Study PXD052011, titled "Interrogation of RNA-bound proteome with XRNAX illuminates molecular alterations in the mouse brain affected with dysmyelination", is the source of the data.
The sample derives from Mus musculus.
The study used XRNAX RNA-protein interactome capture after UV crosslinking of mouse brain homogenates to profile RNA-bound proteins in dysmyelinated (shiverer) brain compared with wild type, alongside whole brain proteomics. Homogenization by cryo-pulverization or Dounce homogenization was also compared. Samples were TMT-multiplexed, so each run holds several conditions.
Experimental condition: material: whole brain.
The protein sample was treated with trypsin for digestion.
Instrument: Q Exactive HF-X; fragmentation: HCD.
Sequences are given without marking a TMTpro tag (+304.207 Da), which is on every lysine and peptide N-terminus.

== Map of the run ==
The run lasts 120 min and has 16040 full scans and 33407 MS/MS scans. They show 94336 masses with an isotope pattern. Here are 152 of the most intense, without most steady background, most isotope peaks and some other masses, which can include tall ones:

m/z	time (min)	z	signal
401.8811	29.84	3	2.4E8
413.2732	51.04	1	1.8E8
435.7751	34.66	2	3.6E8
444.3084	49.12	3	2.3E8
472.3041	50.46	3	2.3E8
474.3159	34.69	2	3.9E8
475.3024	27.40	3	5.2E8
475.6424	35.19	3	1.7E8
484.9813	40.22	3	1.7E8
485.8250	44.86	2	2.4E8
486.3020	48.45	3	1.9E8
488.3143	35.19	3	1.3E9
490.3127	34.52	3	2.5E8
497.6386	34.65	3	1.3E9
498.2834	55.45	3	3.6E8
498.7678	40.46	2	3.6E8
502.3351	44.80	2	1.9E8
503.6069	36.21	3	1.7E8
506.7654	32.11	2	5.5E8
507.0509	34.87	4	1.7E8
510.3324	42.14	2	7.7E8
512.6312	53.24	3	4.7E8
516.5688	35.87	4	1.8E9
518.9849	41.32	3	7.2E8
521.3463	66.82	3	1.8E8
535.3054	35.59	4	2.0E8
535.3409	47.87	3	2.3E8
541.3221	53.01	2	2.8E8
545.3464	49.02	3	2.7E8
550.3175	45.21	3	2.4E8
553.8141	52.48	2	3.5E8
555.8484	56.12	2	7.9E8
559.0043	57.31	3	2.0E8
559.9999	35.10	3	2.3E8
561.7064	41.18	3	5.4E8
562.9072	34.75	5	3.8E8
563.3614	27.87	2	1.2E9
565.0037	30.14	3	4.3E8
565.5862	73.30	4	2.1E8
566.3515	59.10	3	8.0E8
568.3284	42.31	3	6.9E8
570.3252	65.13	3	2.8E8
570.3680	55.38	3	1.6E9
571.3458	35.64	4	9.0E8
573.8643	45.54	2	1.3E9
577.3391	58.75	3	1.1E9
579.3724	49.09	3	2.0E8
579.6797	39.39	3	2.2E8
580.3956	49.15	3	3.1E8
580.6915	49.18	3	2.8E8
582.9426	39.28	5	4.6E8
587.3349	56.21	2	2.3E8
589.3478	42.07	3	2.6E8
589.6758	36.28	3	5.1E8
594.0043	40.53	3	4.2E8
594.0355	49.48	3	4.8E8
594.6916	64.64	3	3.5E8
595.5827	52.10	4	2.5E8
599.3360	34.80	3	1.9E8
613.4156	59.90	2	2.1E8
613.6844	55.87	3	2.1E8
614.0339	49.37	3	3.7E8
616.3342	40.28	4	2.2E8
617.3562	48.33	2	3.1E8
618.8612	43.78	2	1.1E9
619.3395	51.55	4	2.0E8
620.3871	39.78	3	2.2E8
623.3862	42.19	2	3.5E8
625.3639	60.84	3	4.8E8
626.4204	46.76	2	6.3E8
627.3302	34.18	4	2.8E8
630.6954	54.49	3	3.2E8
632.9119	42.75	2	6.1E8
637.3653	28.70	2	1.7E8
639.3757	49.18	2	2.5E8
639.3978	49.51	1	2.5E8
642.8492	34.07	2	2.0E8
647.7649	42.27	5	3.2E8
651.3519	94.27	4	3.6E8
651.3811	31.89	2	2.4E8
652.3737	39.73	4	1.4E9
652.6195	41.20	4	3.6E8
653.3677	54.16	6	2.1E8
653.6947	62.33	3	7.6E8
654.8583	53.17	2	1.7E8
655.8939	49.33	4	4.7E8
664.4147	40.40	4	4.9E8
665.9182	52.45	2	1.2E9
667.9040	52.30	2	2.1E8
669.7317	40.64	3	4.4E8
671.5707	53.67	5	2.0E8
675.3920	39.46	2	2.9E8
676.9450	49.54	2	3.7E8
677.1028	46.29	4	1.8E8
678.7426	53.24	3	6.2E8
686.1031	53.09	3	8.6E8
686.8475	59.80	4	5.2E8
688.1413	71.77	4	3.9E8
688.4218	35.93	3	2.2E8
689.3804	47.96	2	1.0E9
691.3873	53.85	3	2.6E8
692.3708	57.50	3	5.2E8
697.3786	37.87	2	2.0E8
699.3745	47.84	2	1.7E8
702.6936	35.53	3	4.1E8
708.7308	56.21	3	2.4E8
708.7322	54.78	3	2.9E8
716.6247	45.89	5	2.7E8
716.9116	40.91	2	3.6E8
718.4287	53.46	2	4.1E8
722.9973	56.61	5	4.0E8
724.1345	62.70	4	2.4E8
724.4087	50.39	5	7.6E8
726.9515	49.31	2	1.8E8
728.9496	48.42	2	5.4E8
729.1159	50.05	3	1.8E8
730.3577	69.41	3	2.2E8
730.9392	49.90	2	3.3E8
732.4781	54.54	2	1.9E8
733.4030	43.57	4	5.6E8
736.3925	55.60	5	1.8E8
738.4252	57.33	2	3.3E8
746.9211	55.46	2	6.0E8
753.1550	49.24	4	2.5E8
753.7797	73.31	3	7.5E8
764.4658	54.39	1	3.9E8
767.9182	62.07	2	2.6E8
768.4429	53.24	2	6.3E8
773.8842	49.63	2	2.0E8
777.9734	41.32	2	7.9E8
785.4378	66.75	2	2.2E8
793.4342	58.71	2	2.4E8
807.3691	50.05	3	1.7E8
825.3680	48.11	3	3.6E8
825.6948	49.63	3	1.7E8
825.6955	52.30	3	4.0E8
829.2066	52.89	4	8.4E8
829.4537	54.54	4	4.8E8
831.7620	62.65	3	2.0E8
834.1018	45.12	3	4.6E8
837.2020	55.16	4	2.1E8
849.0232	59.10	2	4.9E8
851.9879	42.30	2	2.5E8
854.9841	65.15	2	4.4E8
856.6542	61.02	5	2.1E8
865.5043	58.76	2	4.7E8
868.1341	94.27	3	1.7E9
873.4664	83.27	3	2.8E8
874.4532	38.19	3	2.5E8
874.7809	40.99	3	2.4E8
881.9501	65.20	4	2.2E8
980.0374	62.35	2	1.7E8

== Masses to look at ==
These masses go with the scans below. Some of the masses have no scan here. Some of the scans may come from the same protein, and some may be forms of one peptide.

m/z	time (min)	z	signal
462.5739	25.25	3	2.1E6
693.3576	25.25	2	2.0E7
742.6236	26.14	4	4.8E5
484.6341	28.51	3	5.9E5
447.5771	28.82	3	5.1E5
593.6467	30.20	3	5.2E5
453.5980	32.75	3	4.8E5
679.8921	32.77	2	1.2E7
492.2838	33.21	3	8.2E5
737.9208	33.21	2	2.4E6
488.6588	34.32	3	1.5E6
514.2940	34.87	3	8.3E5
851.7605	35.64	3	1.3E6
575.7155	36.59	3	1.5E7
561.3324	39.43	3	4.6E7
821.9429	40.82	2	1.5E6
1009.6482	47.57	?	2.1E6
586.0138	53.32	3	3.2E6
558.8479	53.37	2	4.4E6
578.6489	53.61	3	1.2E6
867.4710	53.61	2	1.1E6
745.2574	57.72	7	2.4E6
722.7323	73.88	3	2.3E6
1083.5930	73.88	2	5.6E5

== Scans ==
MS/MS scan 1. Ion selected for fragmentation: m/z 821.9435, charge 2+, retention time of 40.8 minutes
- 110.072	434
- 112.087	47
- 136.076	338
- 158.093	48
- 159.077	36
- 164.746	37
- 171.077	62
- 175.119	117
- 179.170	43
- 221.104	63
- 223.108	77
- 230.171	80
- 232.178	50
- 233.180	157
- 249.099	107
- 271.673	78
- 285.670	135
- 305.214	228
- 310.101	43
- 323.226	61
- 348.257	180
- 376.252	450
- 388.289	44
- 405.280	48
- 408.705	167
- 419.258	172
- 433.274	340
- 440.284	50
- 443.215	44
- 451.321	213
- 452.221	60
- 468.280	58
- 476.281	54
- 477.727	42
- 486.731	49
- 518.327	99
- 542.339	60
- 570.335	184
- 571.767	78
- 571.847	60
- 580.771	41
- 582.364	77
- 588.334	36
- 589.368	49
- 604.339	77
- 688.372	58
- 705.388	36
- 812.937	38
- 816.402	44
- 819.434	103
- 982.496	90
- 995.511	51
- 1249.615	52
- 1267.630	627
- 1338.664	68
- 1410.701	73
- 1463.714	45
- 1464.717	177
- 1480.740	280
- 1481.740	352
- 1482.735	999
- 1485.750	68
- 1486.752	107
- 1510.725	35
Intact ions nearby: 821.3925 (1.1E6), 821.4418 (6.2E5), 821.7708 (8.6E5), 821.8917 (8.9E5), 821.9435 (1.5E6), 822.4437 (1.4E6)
Top candidate: APSTYGGGLSVSSR
Confidence: 90%
From: Keratin, type I cytoskeletal 16 (KRT16, P08779, Homo sapiens) (or a close relative), a common contaminant
Identified fragments: R-NH3 immonium 112.087, Y immonium 136.076, y1-NH3 158.093, y1 175.119, intact tag 305.214, a1 348.257, b1 376.252, y7 705.388, parent-H2O^2 812.937, y9 819.434, y10 982.496, b8 995.511, y13-H2O 1249.615, y13 1267.630

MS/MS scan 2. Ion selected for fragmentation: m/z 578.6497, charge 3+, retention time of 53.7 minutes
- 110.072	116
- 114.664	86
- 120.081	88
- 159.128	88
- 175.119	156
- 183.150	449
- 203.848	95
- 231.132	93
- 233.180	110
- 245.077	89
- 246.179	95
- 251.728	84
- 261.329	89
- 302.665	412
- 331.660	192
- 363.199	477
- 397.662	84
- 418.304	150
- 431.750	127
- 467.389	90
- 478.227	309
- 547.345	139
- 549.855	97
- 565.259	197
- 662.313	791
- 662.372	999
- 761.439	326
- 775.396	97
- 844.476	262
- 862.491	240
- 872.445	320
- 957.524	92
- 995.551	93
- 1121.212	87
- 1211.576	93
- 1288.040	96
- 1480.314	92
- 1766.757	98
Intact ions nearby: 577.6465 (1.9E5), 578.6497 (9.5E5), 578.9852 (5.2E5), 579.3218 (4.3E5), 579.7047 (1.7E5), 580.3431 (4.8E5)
Top candidate: IEDVTPIPSDSTR
Confidence: 99%
From: Small ribosomal subunit protein uS11 (Rps14, P62264)
Identified fragments: y1 175.119, internal ED 245.077, y6^2 331.660, y3 363.199, b1 418.304, y4 478.227, b2 547.345, y5 565.259, y6 662.313, b3 662.372, b4 761.439, y7 775.396, b5-H2O 844.476, b5 862.491, y8 872.445

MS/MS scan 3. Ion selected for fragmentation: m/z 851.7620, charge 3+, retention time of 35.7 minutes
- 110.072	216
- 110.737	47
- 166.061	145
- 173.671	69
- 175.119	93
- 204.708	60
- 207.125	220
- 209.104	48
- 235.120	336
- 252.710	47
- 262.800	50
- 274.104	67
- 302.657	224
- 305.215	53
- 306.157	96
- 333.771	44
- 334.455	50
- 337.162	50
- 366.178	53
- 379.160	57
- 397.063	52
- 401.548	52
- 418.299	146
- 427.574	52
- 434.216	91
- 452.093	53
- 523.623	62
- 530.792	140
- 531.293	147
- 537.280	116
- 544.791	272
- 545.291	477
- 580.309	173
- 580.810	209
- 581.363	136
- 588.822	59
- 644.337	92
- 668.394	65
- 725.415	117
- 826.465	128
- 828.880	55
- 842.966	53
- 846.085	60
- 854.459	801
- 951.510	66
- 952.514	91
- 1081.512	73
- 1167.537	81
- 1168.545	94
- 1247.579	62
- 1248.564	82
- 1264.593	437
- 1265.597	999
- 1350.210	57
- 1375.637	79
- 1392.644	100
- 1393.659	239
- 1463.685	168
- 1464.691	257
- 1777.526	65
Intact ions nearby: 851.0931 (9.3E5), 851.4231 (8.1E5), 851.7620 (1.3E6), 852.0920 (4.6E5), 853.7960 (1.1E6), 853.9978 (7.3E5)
Top candidate: LYSGEPHAQPSAQNTEQAYR as its M+2 isotope
Confidence: 99%
From: NAC-alpha domain-containing protein 1 (Nacad, Q5SWP3)
Identified fragments: H immonium 110.072, y1 175.119, internal SGE 274.104, intact tag 305.215, internal PHA 306.157, internal HAQ 337.162, b1 418.299, internal PHAQ 434.216, y4 537.280, b7^2 544.791, b7^2 iso1 545.291, b8^2 580.309, b8^2 iso1 580.810, b2 581.363, b9^2 644.337, b3 668.394, b4 725.415, a5 826.465, b5 854.459, b6 951.510, b6 iso1 952.514, y10 1167.537, y10 iso1 1168.545, y11-NH3 1247.579, y11 1264.593, y11 iso1 1265.597, y12-NH3 1375.637, y12 1392.644, y12 iso1 1393.659, y13 1463.685, y13 iso1 1464.691

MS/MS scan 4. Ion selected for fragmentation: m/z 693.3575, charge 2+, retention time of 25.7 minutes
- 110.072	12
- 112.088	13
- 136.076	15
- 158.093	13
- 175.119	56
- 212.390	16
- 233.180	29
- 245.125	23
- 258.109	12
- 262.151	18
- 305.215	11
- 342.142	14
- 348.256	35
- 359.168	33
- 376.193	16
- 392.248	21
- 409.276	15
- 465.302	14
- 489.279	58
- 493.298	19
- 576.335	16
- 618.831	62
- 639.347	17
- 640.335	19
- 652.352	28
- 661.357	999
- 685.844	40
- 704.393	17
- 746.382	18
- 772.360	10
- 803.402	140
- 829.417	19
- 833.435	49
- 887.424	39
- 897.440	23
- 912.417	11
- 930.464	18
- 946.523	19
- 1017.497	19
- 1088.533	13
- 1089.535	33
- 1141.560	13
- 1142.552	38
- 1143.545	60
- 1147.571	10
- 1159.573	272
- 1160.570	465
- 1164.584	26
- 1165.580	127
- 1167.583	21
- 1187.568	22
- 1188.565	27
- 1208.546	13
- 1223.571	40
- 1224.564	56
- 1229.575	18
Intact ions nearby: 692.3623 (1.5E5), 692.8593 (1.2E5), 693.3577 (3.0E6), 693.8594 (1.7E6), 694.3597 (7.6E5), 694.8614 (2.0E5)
Top candidate: STM[+15.9949]QELNSR
Confidence: 90%
From: Keratin, type I cytoskeletal 9 (KRT9, P35527, Homo sapiens) (or a close relative), a common contaminant
Identified fragments: R-NH3 immonium 112.088, y1-NH3 158.093, y1 175.119, y2-NH3 245.125, y2 262.151, intact tag 305.215, y3-NH3 359.168, y3 376.193, b1 392.248, a2 465.302, y4 489.279, b2 493.298, b3-CH4SO 576.335, b3 640.335, parent-CH4SO^2 661.357, b4-CH4SO 704.393, y6 746.382, y7-CH4SO 829.417, b5-CH4SO 833.435, b5 897.440, y8-CH4SO 930.464, b6-CH4SO 946.523

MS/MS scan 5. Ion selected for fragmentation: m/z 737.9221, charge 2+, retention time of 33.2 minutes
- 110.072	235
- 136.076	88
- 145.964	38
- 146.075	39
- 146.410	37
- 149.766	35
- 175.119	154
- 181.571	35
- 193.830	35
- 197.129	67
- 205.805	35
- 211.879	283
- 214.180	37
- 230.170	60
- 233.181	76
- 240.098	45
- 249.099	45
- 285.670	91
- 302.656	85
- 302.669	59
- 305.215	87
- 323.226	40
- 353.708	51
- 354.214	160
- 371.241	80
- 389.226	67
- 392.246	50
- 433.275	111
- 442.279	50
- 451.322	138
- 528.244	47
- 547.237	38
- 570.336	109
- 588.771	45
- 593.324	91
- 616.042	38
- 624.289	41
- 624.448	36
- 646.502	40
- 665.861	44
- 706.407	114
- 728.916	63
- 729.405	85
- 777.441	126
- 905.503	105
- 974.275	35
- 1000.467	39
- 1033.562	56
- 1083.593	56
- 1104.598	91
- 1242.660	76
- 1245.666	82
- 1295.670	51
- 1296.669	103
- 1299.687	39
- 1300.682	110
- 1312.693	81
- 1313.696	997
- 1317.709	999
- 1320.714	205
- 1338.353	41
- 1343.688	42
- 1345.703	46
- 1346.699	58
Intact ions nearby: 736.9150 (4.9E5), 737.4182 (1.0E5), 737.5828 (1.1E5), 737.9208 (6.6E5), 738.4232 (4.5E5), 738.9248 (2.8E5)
Top candidate: SSNLAQQAPVR
Confidence: 99%
From: Protein MTSS 1 (Mtss1, Q8R1S4)
Identified fragments: y1 175.119, y5^2 285.670, intact tag 305.215, y3-NH3 354.214, y3 371.241, b1 392.246, y4 442.279, y5 570.336, b3 593.324, b4 706.407, parent-H2O^2 728.916, parent-NH3^2 729.405, b5 777.441, b6 905.503, b7 1033.562, y10 1083.593, b8 1104.598

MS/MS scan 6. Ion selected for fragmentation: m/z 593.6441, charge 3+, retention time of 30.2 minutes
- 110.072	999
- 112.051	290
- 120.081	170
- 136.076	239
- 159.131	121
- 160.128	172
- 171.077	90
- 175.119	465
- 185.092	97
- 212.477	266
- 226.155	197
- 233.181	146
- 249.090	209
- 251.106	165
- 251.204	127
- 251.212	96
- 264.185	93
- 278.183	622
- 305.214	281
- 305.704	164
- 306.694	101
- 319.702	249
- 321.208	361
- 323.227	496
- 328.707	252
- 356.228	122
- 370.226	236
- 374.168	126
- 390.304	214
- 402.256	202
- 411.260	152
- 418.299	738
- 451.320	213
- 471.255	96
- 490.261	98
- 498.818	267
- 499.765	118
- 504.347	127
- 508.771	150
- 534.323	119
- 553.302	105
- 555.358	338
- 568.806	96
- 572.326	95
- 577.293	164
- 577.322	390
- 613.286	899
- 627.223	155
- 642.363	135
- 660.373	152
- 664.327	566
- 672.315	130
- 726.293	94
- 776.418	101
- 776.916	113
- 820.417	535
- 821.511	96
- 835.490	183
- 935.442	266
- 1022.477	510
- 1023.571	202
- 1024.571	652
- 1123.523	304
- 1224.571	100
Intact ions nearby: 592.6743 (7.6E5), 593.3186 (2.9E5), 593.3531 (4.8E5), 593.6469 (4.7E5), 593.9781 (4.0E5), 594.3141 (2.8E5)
Top candidate: IHTTSDGVSSVSER
Confidence: 99%
From: Neurobeachin (Nbea, Q9EPN1)
Identified fragments: H immonium 110.072, y1 175.119, b2^2 278.183, intact tag 305.214, b3-H2O^2 319.702, b3^2 328.707, b4-H2O^2 370.226, y3-NH3 374.168, a1 390.304, b1 418.299, b6-H2O^2 471.255, y4 490.261, b7-H2O^2 499.765, b7^2 508.771, b2 555.358, y5 577.293, y6 664.327, y13-H2O^2 672.315, y8 820.417, y9 935.442, y10 1022.477, y11 1123.523, y12 1224.571

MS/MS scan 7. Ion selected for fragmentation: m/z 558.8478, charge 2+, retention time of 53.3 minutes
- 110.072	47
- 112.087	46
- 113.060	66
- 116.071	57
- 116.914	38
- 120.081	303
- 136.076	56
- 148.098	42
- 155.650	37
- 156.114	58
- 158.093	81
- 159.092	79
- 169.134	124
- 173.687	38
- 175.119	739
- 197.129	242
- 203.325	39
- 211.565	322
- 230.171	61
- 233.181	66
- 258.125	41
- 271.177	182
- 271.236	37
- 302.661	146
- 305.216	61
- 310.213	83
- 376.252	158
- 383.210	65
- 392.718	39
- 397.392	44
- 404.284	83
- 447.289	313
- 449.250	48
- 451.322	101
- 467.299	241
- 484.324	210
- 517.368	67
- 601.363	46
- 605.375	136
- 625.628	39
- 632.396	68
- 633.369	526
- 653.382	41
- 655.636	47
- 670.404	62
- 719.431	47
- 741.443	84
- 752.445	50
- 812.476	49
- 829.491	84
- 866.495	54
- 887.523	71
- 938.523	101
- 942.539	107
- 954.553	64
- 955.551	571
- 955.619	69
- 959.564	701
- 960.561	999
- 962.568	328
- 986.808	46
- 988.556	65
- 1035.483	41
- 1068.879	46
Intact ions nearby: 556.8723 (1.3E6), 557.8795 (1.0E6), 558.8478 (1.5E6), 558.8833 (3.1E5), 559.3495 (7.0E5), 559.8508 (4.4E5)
Top candidate: AAWPVLR
Confidence: 98%
From: NAC-alpha domain-containing protein 1 (Nacad, Q5SWP3)
Identified fragments: R-NH3 immonium 112.087, y1-NH3 158.093, W immonium 159.092, y1 175.119, y2-NH3 271.177, intact tag 305.216, internal PVL 310.213, b1 376.252, internal WPV 383.210, b2 447.289, y4-NH3 467.299, y4 484.324, a3 605.375, b3 633.369, y5-NH3 653.382, y5 670.404, y6 741.443, b5 829.491

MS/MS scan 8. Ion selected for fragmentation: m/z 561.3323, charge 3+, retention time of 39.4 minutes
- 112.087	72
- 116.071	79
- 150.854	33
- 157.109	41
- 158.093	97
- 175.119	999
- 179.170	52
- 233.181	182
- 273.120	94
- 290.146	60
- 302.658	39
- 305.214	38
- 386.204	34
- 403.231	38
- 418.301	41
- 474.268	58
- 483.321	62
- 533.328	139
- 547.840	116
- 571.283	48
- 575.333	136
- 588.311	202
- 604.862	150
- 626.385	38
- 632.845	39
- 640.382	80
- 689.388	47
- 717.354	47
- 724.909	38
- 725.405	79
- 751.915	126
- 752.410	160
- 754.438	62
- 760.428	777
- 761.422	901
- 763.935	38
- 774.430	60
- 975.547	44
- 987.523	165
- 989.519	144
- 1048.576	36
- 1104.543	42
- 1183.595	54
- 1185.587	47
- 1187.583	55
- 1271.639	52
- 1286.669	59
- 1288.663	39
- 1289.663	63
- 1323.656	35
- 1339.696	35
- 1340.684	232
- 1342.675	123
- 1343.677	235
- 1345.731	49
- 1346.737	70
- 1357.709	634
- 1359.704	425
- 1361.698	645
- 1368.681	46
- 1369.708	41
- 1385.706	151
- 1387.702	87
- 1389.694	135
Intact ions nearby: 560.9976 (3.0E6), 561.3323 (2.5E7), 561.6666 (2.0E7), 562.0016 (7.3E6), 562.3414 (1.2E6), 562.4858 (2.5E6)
Top candidate: LDKENAIDR
Confidence: 50%
Other possibilities: LDKENALDR (prob. 50%)
From: Tropomyosin alpha-1 chain (Tpm1, P58771) (or a close relative)
Identified fragments, taking the likeliest candidate: R-NH3 immonium 112.087, y1-H2O 157.109, y1-NH3 158.093, y1 175.119, y2-NH3 273.120, y2 290.146, intact tag 305.214, y3-NH3 386.204, y3 403.231, b1 418.301, y4 474.268, b3^2 483.321, b2 533.328, b4^2 547.840, y5-NH3 571.283, y7^2 575.333, y5 588.311, b5^2 604.862, y8^2 632.845, b6^2 640.382, y6 717.354, b8^2 754.438

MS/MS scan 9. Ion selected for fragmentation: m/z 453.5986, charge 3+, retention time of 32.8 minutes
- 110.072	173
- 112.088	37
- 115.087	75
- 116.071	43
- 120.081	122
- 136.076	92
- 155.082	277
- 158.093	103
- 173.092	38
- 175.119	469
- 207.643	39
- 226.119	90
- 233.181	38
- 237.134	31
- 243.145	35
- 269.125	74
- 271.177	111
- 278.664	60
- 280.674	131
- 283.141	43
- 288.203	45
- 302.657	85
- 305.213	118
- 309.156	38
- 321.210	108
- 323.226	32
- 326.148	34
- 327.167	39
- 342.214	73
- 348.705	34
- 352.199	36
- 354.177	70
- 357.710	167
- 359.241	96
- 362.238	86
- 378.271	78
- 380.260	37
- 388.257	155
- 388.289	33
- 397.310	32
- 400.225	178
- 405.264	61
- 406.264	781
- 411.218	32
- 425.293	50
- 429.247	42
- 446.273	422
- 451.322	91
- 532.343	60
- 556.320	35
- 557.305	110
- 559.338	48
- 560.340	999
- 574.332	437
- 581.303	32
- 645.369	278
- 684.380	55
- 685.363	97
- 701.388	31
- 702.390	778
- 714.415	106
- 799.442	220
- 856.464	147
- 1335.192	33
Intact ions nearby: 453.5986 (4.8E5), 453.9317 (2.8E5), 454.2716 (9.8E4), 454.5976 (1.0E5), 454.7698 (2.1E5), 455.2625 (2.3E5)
Top candidate: TPGPGAQSALR
Confidence: 99%
From: Small ribosomal subunit protein uS11 (Rps14, P62264)
Identified fragments: R-NH3 immonium 112.088, internal PG 155.082, y1-NH3 158.093, y1 175.119, internal PGA 226.119, y2-NH3 271.177, y5-H2O^2 278.664, internal GPGA 283.141, y2 288.203, intact tag 305.213, internal PGPG 309.156, y3-NH3 342.214, internal PGAQ 354.177, y3 359.241, a1 378.271, y8^2 400.225, b1 406.264, y4-NH3 429.247, y4 446.273, a3 532.343, y5-H2O 556.320, y5-NH3 557.305, b3 560.340, y5 574.332, y6 645.369, y7-H2O 684.380, y7-NH3 685.363, y7 702.390, b5 714.415, y8 799.442, y9 856.464

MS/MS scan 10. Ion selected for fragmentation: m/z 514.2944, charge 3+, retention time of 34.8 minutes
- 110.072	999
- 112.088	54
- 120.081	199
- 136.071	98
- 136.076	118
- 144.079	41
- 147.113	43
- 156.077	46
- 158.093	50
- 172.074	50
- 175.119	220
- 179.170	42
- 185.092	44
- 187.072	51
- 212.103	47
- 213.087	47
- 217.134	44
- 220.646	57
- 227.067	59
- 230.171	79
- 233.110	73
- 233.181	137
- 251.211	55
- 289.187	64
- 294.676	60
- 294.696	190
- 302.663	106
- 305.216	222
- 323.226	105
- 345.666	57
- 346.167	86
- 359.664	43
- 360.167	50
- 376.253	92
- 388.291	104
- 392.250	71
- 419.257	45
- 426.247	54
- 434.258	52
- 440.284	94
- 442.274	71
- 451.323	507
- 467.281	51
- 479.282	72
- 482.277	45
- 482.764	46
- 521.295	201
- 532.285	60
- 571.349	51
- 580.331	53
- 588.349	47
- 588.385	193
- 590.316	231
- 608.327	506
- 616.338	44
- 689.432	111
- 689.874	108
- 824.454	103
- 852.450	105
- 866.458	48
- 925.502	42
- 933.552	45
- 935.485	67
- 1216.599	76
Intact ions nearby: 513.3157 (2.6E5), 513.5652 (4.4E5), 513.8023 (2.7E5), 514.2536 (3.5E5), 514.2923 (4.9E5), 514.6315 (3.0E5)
Top candidate: SESPFTHK
Confidence: 99%
From: Nexilin (Nexn, Q7TPW1)
Identified fragments: H immonium 110.072, F immonium 120.081, internal SP 185.092, y2^2 294.696, intact tag 305.216, b1 392.250, y1 451.323, y5^2 467.281, b2 521.295, a3 580.331, y2 588.385, b3-H2O 590.316, b3 608.327, y3 689.432, a5 824.454, b5 852.450, y5 933.552, b6-H2O 935.485

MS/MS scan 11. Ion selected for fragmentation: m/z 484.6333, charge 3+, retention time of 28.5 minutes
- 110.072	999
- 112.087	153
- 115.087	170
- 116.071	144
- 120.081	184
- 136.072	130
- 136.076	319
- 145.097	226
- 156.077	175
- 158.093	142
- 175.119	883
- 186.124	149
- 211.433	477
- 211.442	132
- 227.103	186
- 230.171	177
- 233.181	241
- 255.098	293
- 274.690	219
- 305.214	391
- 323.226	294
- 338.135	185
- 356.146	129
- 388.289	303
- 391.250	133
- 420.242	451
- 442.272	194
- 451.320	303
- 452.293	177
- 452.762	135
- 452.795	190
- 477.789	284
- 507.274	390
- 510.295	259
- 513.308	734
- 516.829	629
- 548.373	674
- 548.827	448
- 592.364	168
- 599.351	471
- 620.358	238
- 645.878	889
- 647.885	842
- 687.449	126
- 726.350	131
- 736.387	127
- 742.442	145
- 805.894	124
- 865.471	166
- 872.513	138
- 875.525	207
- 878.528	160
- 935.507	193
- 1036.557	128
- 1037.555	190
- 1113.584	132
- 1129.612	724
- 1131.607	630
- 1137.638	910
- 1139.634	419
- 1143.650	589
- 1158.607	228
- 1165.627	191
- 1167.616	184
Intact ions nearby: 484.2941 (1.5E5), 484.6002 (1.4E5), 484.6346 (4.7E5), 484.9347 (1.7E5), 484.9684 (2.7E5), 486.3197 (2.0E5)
Top candidate: DSIQRPK
Confidence: 95%
From: 480-kDa ankyrinG (Ank3, W6PPR4)
Identified fragments: R-NH3 immonium 112.087, y2^2 274.690, intact tag 305.214, b1 420.242, y1 451.320, b5^2 452.762, b2 507.274, y6^2 516.829, y2 548.373, a3 592.364, b3 620.358, y3-NH3 687.449

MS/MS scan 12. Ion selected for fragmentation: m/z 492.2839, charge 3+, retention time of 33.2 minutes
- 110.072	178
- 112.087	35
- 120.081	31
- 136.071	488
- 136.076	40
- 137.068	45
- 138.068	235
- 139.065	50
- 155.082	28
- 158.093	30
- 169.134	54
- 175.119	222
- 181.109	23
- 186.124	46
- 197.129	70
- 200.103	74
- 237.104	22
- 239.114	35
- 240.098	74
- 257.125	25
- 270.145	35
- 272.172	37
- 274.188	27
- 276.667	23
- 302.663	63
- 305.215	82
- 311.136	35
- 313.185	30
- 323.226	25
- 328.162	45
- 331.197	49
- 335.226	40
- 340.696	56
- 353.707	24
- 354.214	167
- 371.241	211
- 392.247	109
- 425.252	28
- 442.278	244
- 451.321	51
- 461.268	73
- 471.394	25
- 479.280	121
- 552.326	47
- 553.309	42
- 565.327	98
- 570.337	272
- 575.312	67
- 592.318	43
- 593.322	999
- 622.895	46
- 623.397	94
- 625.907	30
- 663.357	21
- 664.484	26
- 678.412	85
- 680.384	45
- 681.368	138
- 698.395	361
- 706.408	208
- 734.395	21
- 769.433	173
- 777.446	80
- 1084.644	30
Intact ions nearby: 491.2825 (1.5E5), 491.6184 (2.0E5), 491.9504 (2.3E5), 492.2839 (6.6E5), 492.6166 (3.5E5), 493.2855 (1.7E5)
Same neutral mass as scan 5, at another charge and at about the same time. Shared peaks include that scan's b1, b3, b4, b5, y1, y3, y4 and y5.
Top candidate: SSNLAQQAPVR
Confidence: 99%
From: Protein MTSS 1 (Mtss1, Q8R1S4)
Identified fragments: R-NH3 immonium 112.087, y1-NH3 158.093, internal PV-CO 169.134, y1 175.119, y3^2 186.124, internal PV 197.129, internal AQ 200.103, internal QQ 257.125, y2 274.188, intact tag 305.215, internal LAQ 313.185, internal AQQ 328.162, y3-NH3 354.214, y3 371.241, b1 392.247, y4-NH3 425.252, y4 442.278, b2-H2O 461.268, b2 479.280, y5-NH3 553.309, a3 565.327, y5 570.337, b3-H2O 575.312, b3 593.322, a4 678.412, y6-NH3 681.368, y6 698.395, b4 706.408, y7 769.433, b5 777.446

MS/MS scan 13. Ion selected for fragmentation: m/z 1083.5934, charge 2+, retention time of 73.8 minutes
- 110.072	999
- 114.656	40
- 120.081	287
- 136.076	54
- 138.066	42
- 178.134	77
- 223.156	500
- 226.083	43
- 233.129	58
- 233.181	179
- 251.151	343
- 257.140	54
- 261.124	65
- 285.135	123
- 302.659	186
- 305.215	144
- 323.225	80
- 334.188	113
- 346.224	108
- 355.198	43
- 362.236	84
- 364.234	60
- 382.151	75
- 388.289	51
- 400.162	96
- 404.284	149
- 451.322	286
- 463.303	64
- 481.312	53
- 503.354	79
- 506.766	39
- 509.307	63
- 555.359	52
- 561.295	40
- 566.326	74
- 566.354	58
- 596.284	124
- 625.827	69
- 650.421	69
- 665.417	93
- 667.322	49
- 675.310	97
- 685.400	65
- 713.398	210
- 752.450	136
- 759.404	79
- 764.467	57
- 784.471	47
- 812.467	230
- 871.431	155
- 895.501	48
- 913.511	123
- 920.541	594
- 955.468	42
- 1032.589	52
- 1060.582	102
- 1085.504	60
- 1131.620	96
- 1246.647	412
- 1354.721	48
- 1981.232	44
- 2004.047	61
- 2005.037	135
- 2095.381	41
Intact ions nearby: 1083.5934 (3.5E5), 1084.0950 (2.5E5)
Top candidate: GFGFVTFADPASVDK
Confidence: 99%
From: RNA-binding protein Musashi homolog 2 (Msi2, Q920Q6)
Identified fragments: F immonium 120.081, intact tag 305.215, internal PASV 355.198, b1 362.236, y1 451.322, a2 481.312, b2 509.307, b3 566.326, y2 566.354, y3 665.417, a4 685.400, b4 713.398, y4 752.450, a5 784.471, b5 812.467, b6-H2O 895.501, b6 913.511, y6 920.541, a7 1032.589, b7 1060.582, b8 1131.620, b9 1246.647, y10 1354.721

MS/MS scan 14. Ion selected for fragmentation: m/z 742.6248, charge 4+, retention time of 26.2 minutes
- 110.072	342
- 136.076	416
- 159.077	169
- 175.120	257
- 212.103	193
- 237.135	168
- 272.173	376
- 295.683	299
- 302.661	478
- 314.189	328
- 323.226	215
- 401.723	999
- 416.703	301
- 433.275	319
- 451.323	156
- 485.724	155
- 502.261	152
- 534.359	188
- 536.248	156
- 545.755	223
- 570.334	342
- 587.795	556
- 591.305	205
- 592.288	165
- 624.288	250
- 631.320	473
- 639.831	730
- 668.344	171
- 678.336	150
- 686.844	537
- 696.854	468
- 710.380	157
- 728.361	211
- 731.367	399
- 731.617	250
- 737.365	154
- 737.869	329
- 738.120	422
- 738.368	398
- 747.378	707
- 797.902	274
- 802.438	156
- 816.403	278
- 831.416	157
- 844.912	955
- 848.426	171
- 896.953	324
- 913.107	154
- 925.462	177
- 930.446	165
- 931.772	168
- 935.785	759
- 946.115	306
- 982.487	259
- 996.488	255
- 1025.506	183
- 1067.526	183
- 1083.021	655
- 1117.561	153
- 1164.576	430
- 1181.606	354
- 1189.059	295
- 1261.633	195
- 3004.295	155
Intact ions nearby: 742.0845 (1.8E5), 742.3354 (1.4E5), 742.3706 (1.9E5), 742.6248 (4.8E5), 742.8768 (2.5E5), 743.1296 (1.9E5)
Top candidate: REPDSNGGGPTTTGGPPAGAEEAQRPR as its M+1 isotope
Confidence: 99%
From: Protein MTSS 1 (Mtss1, Q8R1S4)
Identified fragments: internal TG 159.077, y1 175.120, internal GGP 212.103, y2 272.173, b2^2 295.683, y5^2 314.189, b4^2 401.723, b6^2 502.261, b9^2 587.795, y11^2 591.305, y12-NH3^2 631.320, y12^2 639.831, y13^2 668.344, b11-NH3^2 678.336, b11^2 686.844, y14^2 696.854, b12-H2O^2 728.361, b12^2 737.365, parent-H2O^4 737.869, parent-NH3^4 738.120, y15-H2O^2 738.368, y15^2 747.378, y16^2 797.902, b4 802.438, b14^2 816.403, b15^2 844.912, y17^2 848.426, y18^2 896.953, y19^2 925.462, y21^2 982.487, y9-NH3 996.488, y10-NH3 1067.526, y23^2 1083.021, b8 1117.561, y11-NH3 1164.576, y11 1181.606, y25^2 1189.059, y12-NH3 1261.633

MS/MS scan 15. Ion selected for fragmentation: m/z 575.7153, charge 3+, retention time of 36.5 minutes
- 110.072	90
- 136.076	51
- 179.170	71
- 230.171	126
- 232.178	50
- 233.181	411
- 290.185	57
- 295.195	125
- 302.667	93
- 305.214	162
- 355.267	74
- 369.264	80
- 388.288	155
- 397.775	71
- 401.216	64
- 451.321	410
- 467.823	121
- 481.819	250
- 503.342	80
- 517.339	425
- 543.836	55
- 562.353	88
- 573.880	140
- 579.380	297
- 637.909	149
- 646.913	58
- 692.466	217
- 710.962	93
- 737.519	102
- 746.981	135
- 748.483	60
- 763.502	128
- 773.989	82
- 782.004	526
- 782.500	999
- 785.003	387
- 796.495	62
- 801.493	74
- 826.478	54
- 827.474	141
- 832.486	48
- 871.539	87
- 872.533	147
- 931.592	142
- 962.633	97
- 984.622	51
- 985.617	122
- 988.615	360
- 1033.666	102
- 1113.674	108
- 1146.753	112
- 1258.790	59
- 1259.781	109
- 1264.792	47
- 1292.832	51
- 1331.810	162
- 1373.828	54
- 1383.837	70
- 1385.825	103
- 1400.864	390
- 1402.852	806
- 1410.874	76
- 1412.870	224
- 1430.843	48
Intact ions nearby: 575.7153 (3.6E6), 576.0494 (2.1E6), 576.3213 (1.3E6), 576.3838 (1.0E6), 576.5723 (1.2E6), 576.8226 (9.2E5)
Top candidate: KGPAAIQK
Confidence: 99%
From: Keratin, type I cytoskeletal 9 (KRT9, P35527, Homo sapiens) (or a close relative), a common contaminant
Identified fragments: intact tag 305.214, b1^2 369.264, b2^2 397.775, y1 451.321, b4^2 481.819, b5^2 517.339, y2-NH3 562.353, b6^2 573.880, y2 579.380, b7^2 637.909, y3 692.466, b1 737.519, y4 763.502, y6 931.592, b4 962.633, y7 988.615, b5 1033.666, b6 1146.753

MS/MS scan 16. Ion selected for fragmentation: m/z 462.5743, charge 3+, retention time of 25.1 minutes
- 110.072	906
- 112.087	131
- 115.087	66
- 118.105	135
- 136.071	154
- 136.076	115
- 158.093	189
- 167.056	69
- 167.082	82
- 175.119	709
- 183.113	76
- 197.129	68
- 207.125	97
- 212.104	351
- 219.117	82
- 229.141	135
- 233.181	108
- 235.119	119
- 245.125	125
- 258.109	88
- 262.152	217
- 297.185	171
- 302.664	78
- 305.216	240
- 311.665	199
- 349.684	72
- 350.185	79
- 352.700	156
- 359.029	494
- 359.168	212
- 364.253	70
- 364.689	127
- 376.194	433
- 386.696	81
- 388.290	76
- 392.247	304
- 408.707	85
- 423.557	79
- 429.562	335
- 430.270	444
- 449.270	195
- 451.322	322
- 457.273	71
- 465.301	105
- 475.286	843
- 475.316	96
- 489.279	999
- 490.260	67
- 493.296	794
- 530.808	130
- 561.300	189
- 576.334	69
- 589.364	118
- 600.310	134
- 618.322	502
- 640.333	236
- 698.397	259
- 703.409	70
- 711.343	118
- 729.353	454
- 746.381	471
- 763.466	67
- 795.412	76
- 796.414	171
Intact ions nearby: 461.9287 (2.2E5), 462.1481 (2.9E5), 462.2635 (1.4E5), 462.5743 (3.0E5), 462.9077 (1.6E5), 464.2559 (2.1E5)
The same neutral mass as scan 4, in a different charge state. The peaks in common include that scan's b1, b2, b3, y1, y2, y3, y4 and y6.
Top candidate: STM[+15.9949]QELNSR
Confidence: 99%
From: Keratin, type I cytoskeletal 9 (KRT9, P35527, Homo sapiens) (or a close relative), a common contaminant
Identified fragments: R-NH3 immonium 112.087, y1-NH3 158.093, y1 175.119, y2-NH3 245.125, internal QE 258.109, y2 262.152, intact tag 305.216, y3-NH3 359.168, a1 364.253, y6-H2O^2 364.689, y3 376.194, b1 392.247, a2 465.301, b2-H2O 475.286, y4 489.279, b2 493.296, b3-CH4SO 576.334, y5-H2O 600.310, y5 618.322, b3 640.333, y6-NH3 729.353, y6 746.381

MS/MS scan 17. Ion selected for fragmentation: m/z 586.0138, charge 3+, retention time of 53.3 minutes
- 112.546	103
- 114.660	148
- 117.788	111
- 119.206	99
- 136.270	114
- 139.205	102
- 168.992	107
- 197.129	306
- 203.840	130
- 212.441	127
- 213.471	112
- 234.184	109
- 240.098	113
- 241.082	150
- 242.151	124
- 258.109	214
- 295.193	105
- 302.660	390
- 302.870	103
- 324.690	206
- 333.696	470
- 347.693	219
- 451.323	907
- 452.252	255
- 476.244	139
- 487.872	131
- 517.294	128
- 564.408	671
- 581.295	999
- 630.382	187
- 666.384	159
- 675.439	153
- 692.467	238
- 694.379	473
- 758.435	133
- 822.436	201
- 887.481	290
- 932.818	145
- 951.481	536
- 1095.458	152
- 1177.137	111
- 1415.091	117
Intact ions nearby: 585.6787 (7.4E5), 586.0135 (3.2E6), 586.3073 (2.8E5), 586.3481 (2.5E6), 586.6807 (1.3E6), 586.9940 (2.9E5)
Top candidate: M[+15.9949]ELQEIQLK
Confidence: 50%
Other possibilities: M[+15.9949]EIQEIQLK (prob. 50%)
From: Tropomyosin alpha-1 chain (Tpm1, P58771) (or a close relative)
Identified fragments, taking the likeliest candidate: internal QE-H2O 240.098, internal LQ 242.151, internal QE 258.109, y1 451.323, b1 452.252, b2-CH4SO 517.294, y2 564.408, b2 581.295, b3-CH4SO 630.382, a3 666.384, y3-NH3 675.439, y3 692.467, b3 694.379, b4-CH4SO 758.435, b4 822.436, b5-CH4SO 887.481, b5 951.481

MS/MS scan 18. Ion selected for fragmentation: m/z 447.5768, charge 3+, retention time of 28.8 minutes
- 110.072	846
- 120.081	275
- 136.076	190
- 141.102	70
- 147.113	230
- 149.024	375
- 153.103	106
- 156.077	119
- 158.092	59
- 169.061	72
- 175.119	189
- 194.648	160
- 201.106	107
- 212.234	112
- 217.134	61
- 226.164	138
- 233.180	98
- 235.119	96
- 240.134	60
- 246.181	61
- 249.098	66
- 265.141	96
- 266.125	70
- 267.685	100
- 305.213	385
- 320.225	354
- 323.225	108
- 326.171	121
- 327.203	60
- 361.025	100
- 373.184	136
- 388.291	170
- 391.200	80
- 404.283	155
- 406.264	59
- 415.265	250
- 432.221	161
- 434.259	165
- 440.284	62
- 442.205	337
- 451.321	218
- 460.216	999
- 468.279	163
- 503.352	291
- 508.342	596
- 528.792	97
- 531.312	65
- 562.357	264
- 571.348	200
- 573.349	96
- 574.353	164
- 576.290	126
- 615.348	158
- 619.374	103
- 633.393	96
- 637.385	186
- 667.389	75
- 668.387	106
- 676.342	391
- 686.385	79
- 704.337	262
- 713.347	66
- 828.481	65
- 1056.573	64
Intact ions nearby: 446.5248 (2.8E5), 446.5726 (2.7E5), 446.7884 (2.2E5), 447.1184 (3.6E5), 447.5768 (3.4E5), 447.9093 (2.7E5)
Top candidate: EPPHWQSR
Confidence: 98%
From: Proline-rich coiled-coil 2B (Prrc2b, F8WHT3)
Identified fragments: H immonium 110.072, y1-NH3 158.092, y1 175.119, intact tag 305.213, y3-NH3 373.184, a1 406.264, b1 434.259, b2 531.312, y4 576.290, y5 713.347

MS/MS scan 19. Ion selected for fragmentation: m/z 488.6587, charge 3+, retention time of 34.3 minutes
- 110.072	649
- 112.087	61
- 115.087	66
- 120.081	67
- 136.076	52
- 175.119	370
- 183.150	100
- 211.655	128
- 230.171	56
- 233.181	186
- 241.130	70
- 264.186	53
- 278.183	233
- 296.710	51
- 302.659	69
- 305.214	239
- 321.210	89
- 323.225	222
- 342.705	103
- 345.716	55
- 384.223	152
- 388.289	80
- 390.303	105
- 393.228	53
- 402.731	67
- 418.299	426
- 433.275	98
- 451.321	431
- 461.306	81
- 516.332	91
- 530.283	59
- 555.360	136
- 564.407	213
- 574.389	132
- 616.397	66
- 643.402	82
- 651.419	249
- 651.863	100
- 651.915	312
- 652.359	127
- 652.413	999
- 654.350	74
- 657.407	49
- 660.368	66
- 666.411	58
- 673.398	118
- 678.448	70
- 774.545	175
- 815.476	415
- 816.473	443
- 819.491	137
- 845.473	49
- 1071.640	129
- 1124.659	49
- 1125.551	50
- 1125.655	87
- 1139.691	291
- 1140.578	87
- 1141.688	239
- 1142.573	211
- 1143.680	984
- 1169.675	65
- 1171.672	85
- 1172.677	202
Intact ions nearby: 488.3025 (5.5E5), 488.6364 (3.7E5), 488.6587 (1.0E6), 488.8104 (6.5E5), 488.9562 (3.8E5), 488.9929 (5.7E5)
Top candidate: QTRPILK
Confidence: 90%
From: Keratin, type I cytoskeletal 16 (KRT16, P08779, Homo sapiens) (or a close relative), a common contaminant
Identified fragments: R-NH3 immonium 112.087, intact tag 305.214, b3^2 345.716, b1 433.275, y1 451.321, y2 564.407, b3-NH3 673.398, y4 774.545

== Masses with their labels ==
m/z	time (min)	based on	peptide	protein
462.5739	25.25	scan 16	STM[+15.9949]QELNSR	KRT9 of Homo sapiens (or a close relative), a contaminant
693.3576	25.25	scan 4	STM[+15.9949]QELNSR	KRT9 of Homo sapiens (or a close relative), a contaminant
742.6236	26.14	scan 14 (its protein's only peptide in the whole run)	REPDSNGGGPTTTGGPPAGAEEAQRPR as its M+1 isotope	Mtss1 (rests on one peptide)
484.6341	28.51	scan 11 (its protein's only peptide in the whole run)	DSIQRPK	Ank3 (rests on one peptide)
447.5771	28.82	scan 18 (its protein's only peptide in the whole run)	EPPHWQSR	Prrc2b (rests on one peptide)
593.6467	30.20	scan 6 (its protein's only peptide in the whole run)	IHTTSDGVSSVSER	Nbea (rests on one peptide)
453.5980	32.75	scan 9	TPGPGAQSALR	Rps14
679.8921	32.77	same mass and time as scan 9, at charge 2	TPGPGAQSALR	Rps14
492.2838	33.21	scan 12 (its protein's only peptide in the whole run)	SSNLAQQAPVR	Mtss1 (rests on one peptide)
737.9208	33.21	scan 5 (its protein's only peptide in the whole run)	SSNLAQQAPVR	Mtss1 (rests on one peptide)
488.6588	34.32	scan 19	QTRPILK	KRT16 of Homo sapiens (or a close relative), a contaminant
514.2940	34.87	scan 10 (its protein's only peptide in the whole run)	SESPFTHK	Nexn (rests on one peptide)
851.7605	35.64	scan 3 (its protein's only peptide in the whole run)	LYSGEPHAQPSAQNTEQAYR as its M+2 isotope	Nacad (rests on one peptide)
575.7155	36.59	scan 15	KGPAAIQK	KRT9 of Homo sapiens (or a close relative), a contaminant
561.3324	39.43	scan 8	LDKENAIDR (I or L uncertain)	Tpm1 (or a close relative)
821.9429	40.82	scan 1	APSTYGGGLSVSSR	KRT16 of Homo sapiens (or a close relative), a contaminant
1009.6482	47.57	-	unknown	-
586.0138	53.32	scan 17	M[+15.9949]ELQEIQLK (I or L uncertain)	Tpm1 (or a close relative)
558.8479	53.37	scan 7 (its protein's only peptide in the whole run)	AAWPVLR	Nacad (rests on one peptide)
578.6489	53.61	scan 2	IEDVTPIPSDSTR	Rps14
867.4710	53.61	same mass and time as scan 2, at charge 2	IEDVTPIPSDSTR	Rps14
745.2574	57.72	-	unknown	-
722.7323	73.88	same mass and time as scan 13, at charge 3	GFGFVTFADPASVDK	Msi2
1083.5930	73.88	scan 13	GFGFVTFADPASVDK	Msi2

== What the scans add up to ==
- Scans 1 and 19: 2 peptides of Keratin, type I cytoskeletal 16 (KRT16, P08779, Homo sapiens), a common contaminant. These scans cover residues 42-55 and 454-460 of its 473 residues.
- Scans 2 and 9: 2 peptides of Small ribosomal subunit protein uS11 (Rps14, P62264). These scans cover residues 107-117 and 129-141 of its 151 residues.
- Scans 3 and 7: 2 peptides of NAC-alpha domain-containing protein 1 (Nacad, Q5SWP3). These scans cover residues 201-207 and 481-500 of its 1504 residues.
- Scans 4, 15 and 16: 2 peptides of Keratin, type I cytoskeletal 9 (KRT9, P35527, Homo sapiens), a common contaminant. These scans cover residues 155-163 and 192-199 of its 623 residues.
- Scans 5, 12 and 14: 2 peptides of Protein MTSS 1 (Mtss1, Q8R1S4). These scans cover residues 307-317 and 437-463 of its 759 residues.
- Scans 8 and 17: 2 peptides of Tropomyosin alpha-1 chain (Tpm1, P58771). These scans cover residues 13-21 and 141-149 of its 284 residues. Each could also come from a close relative.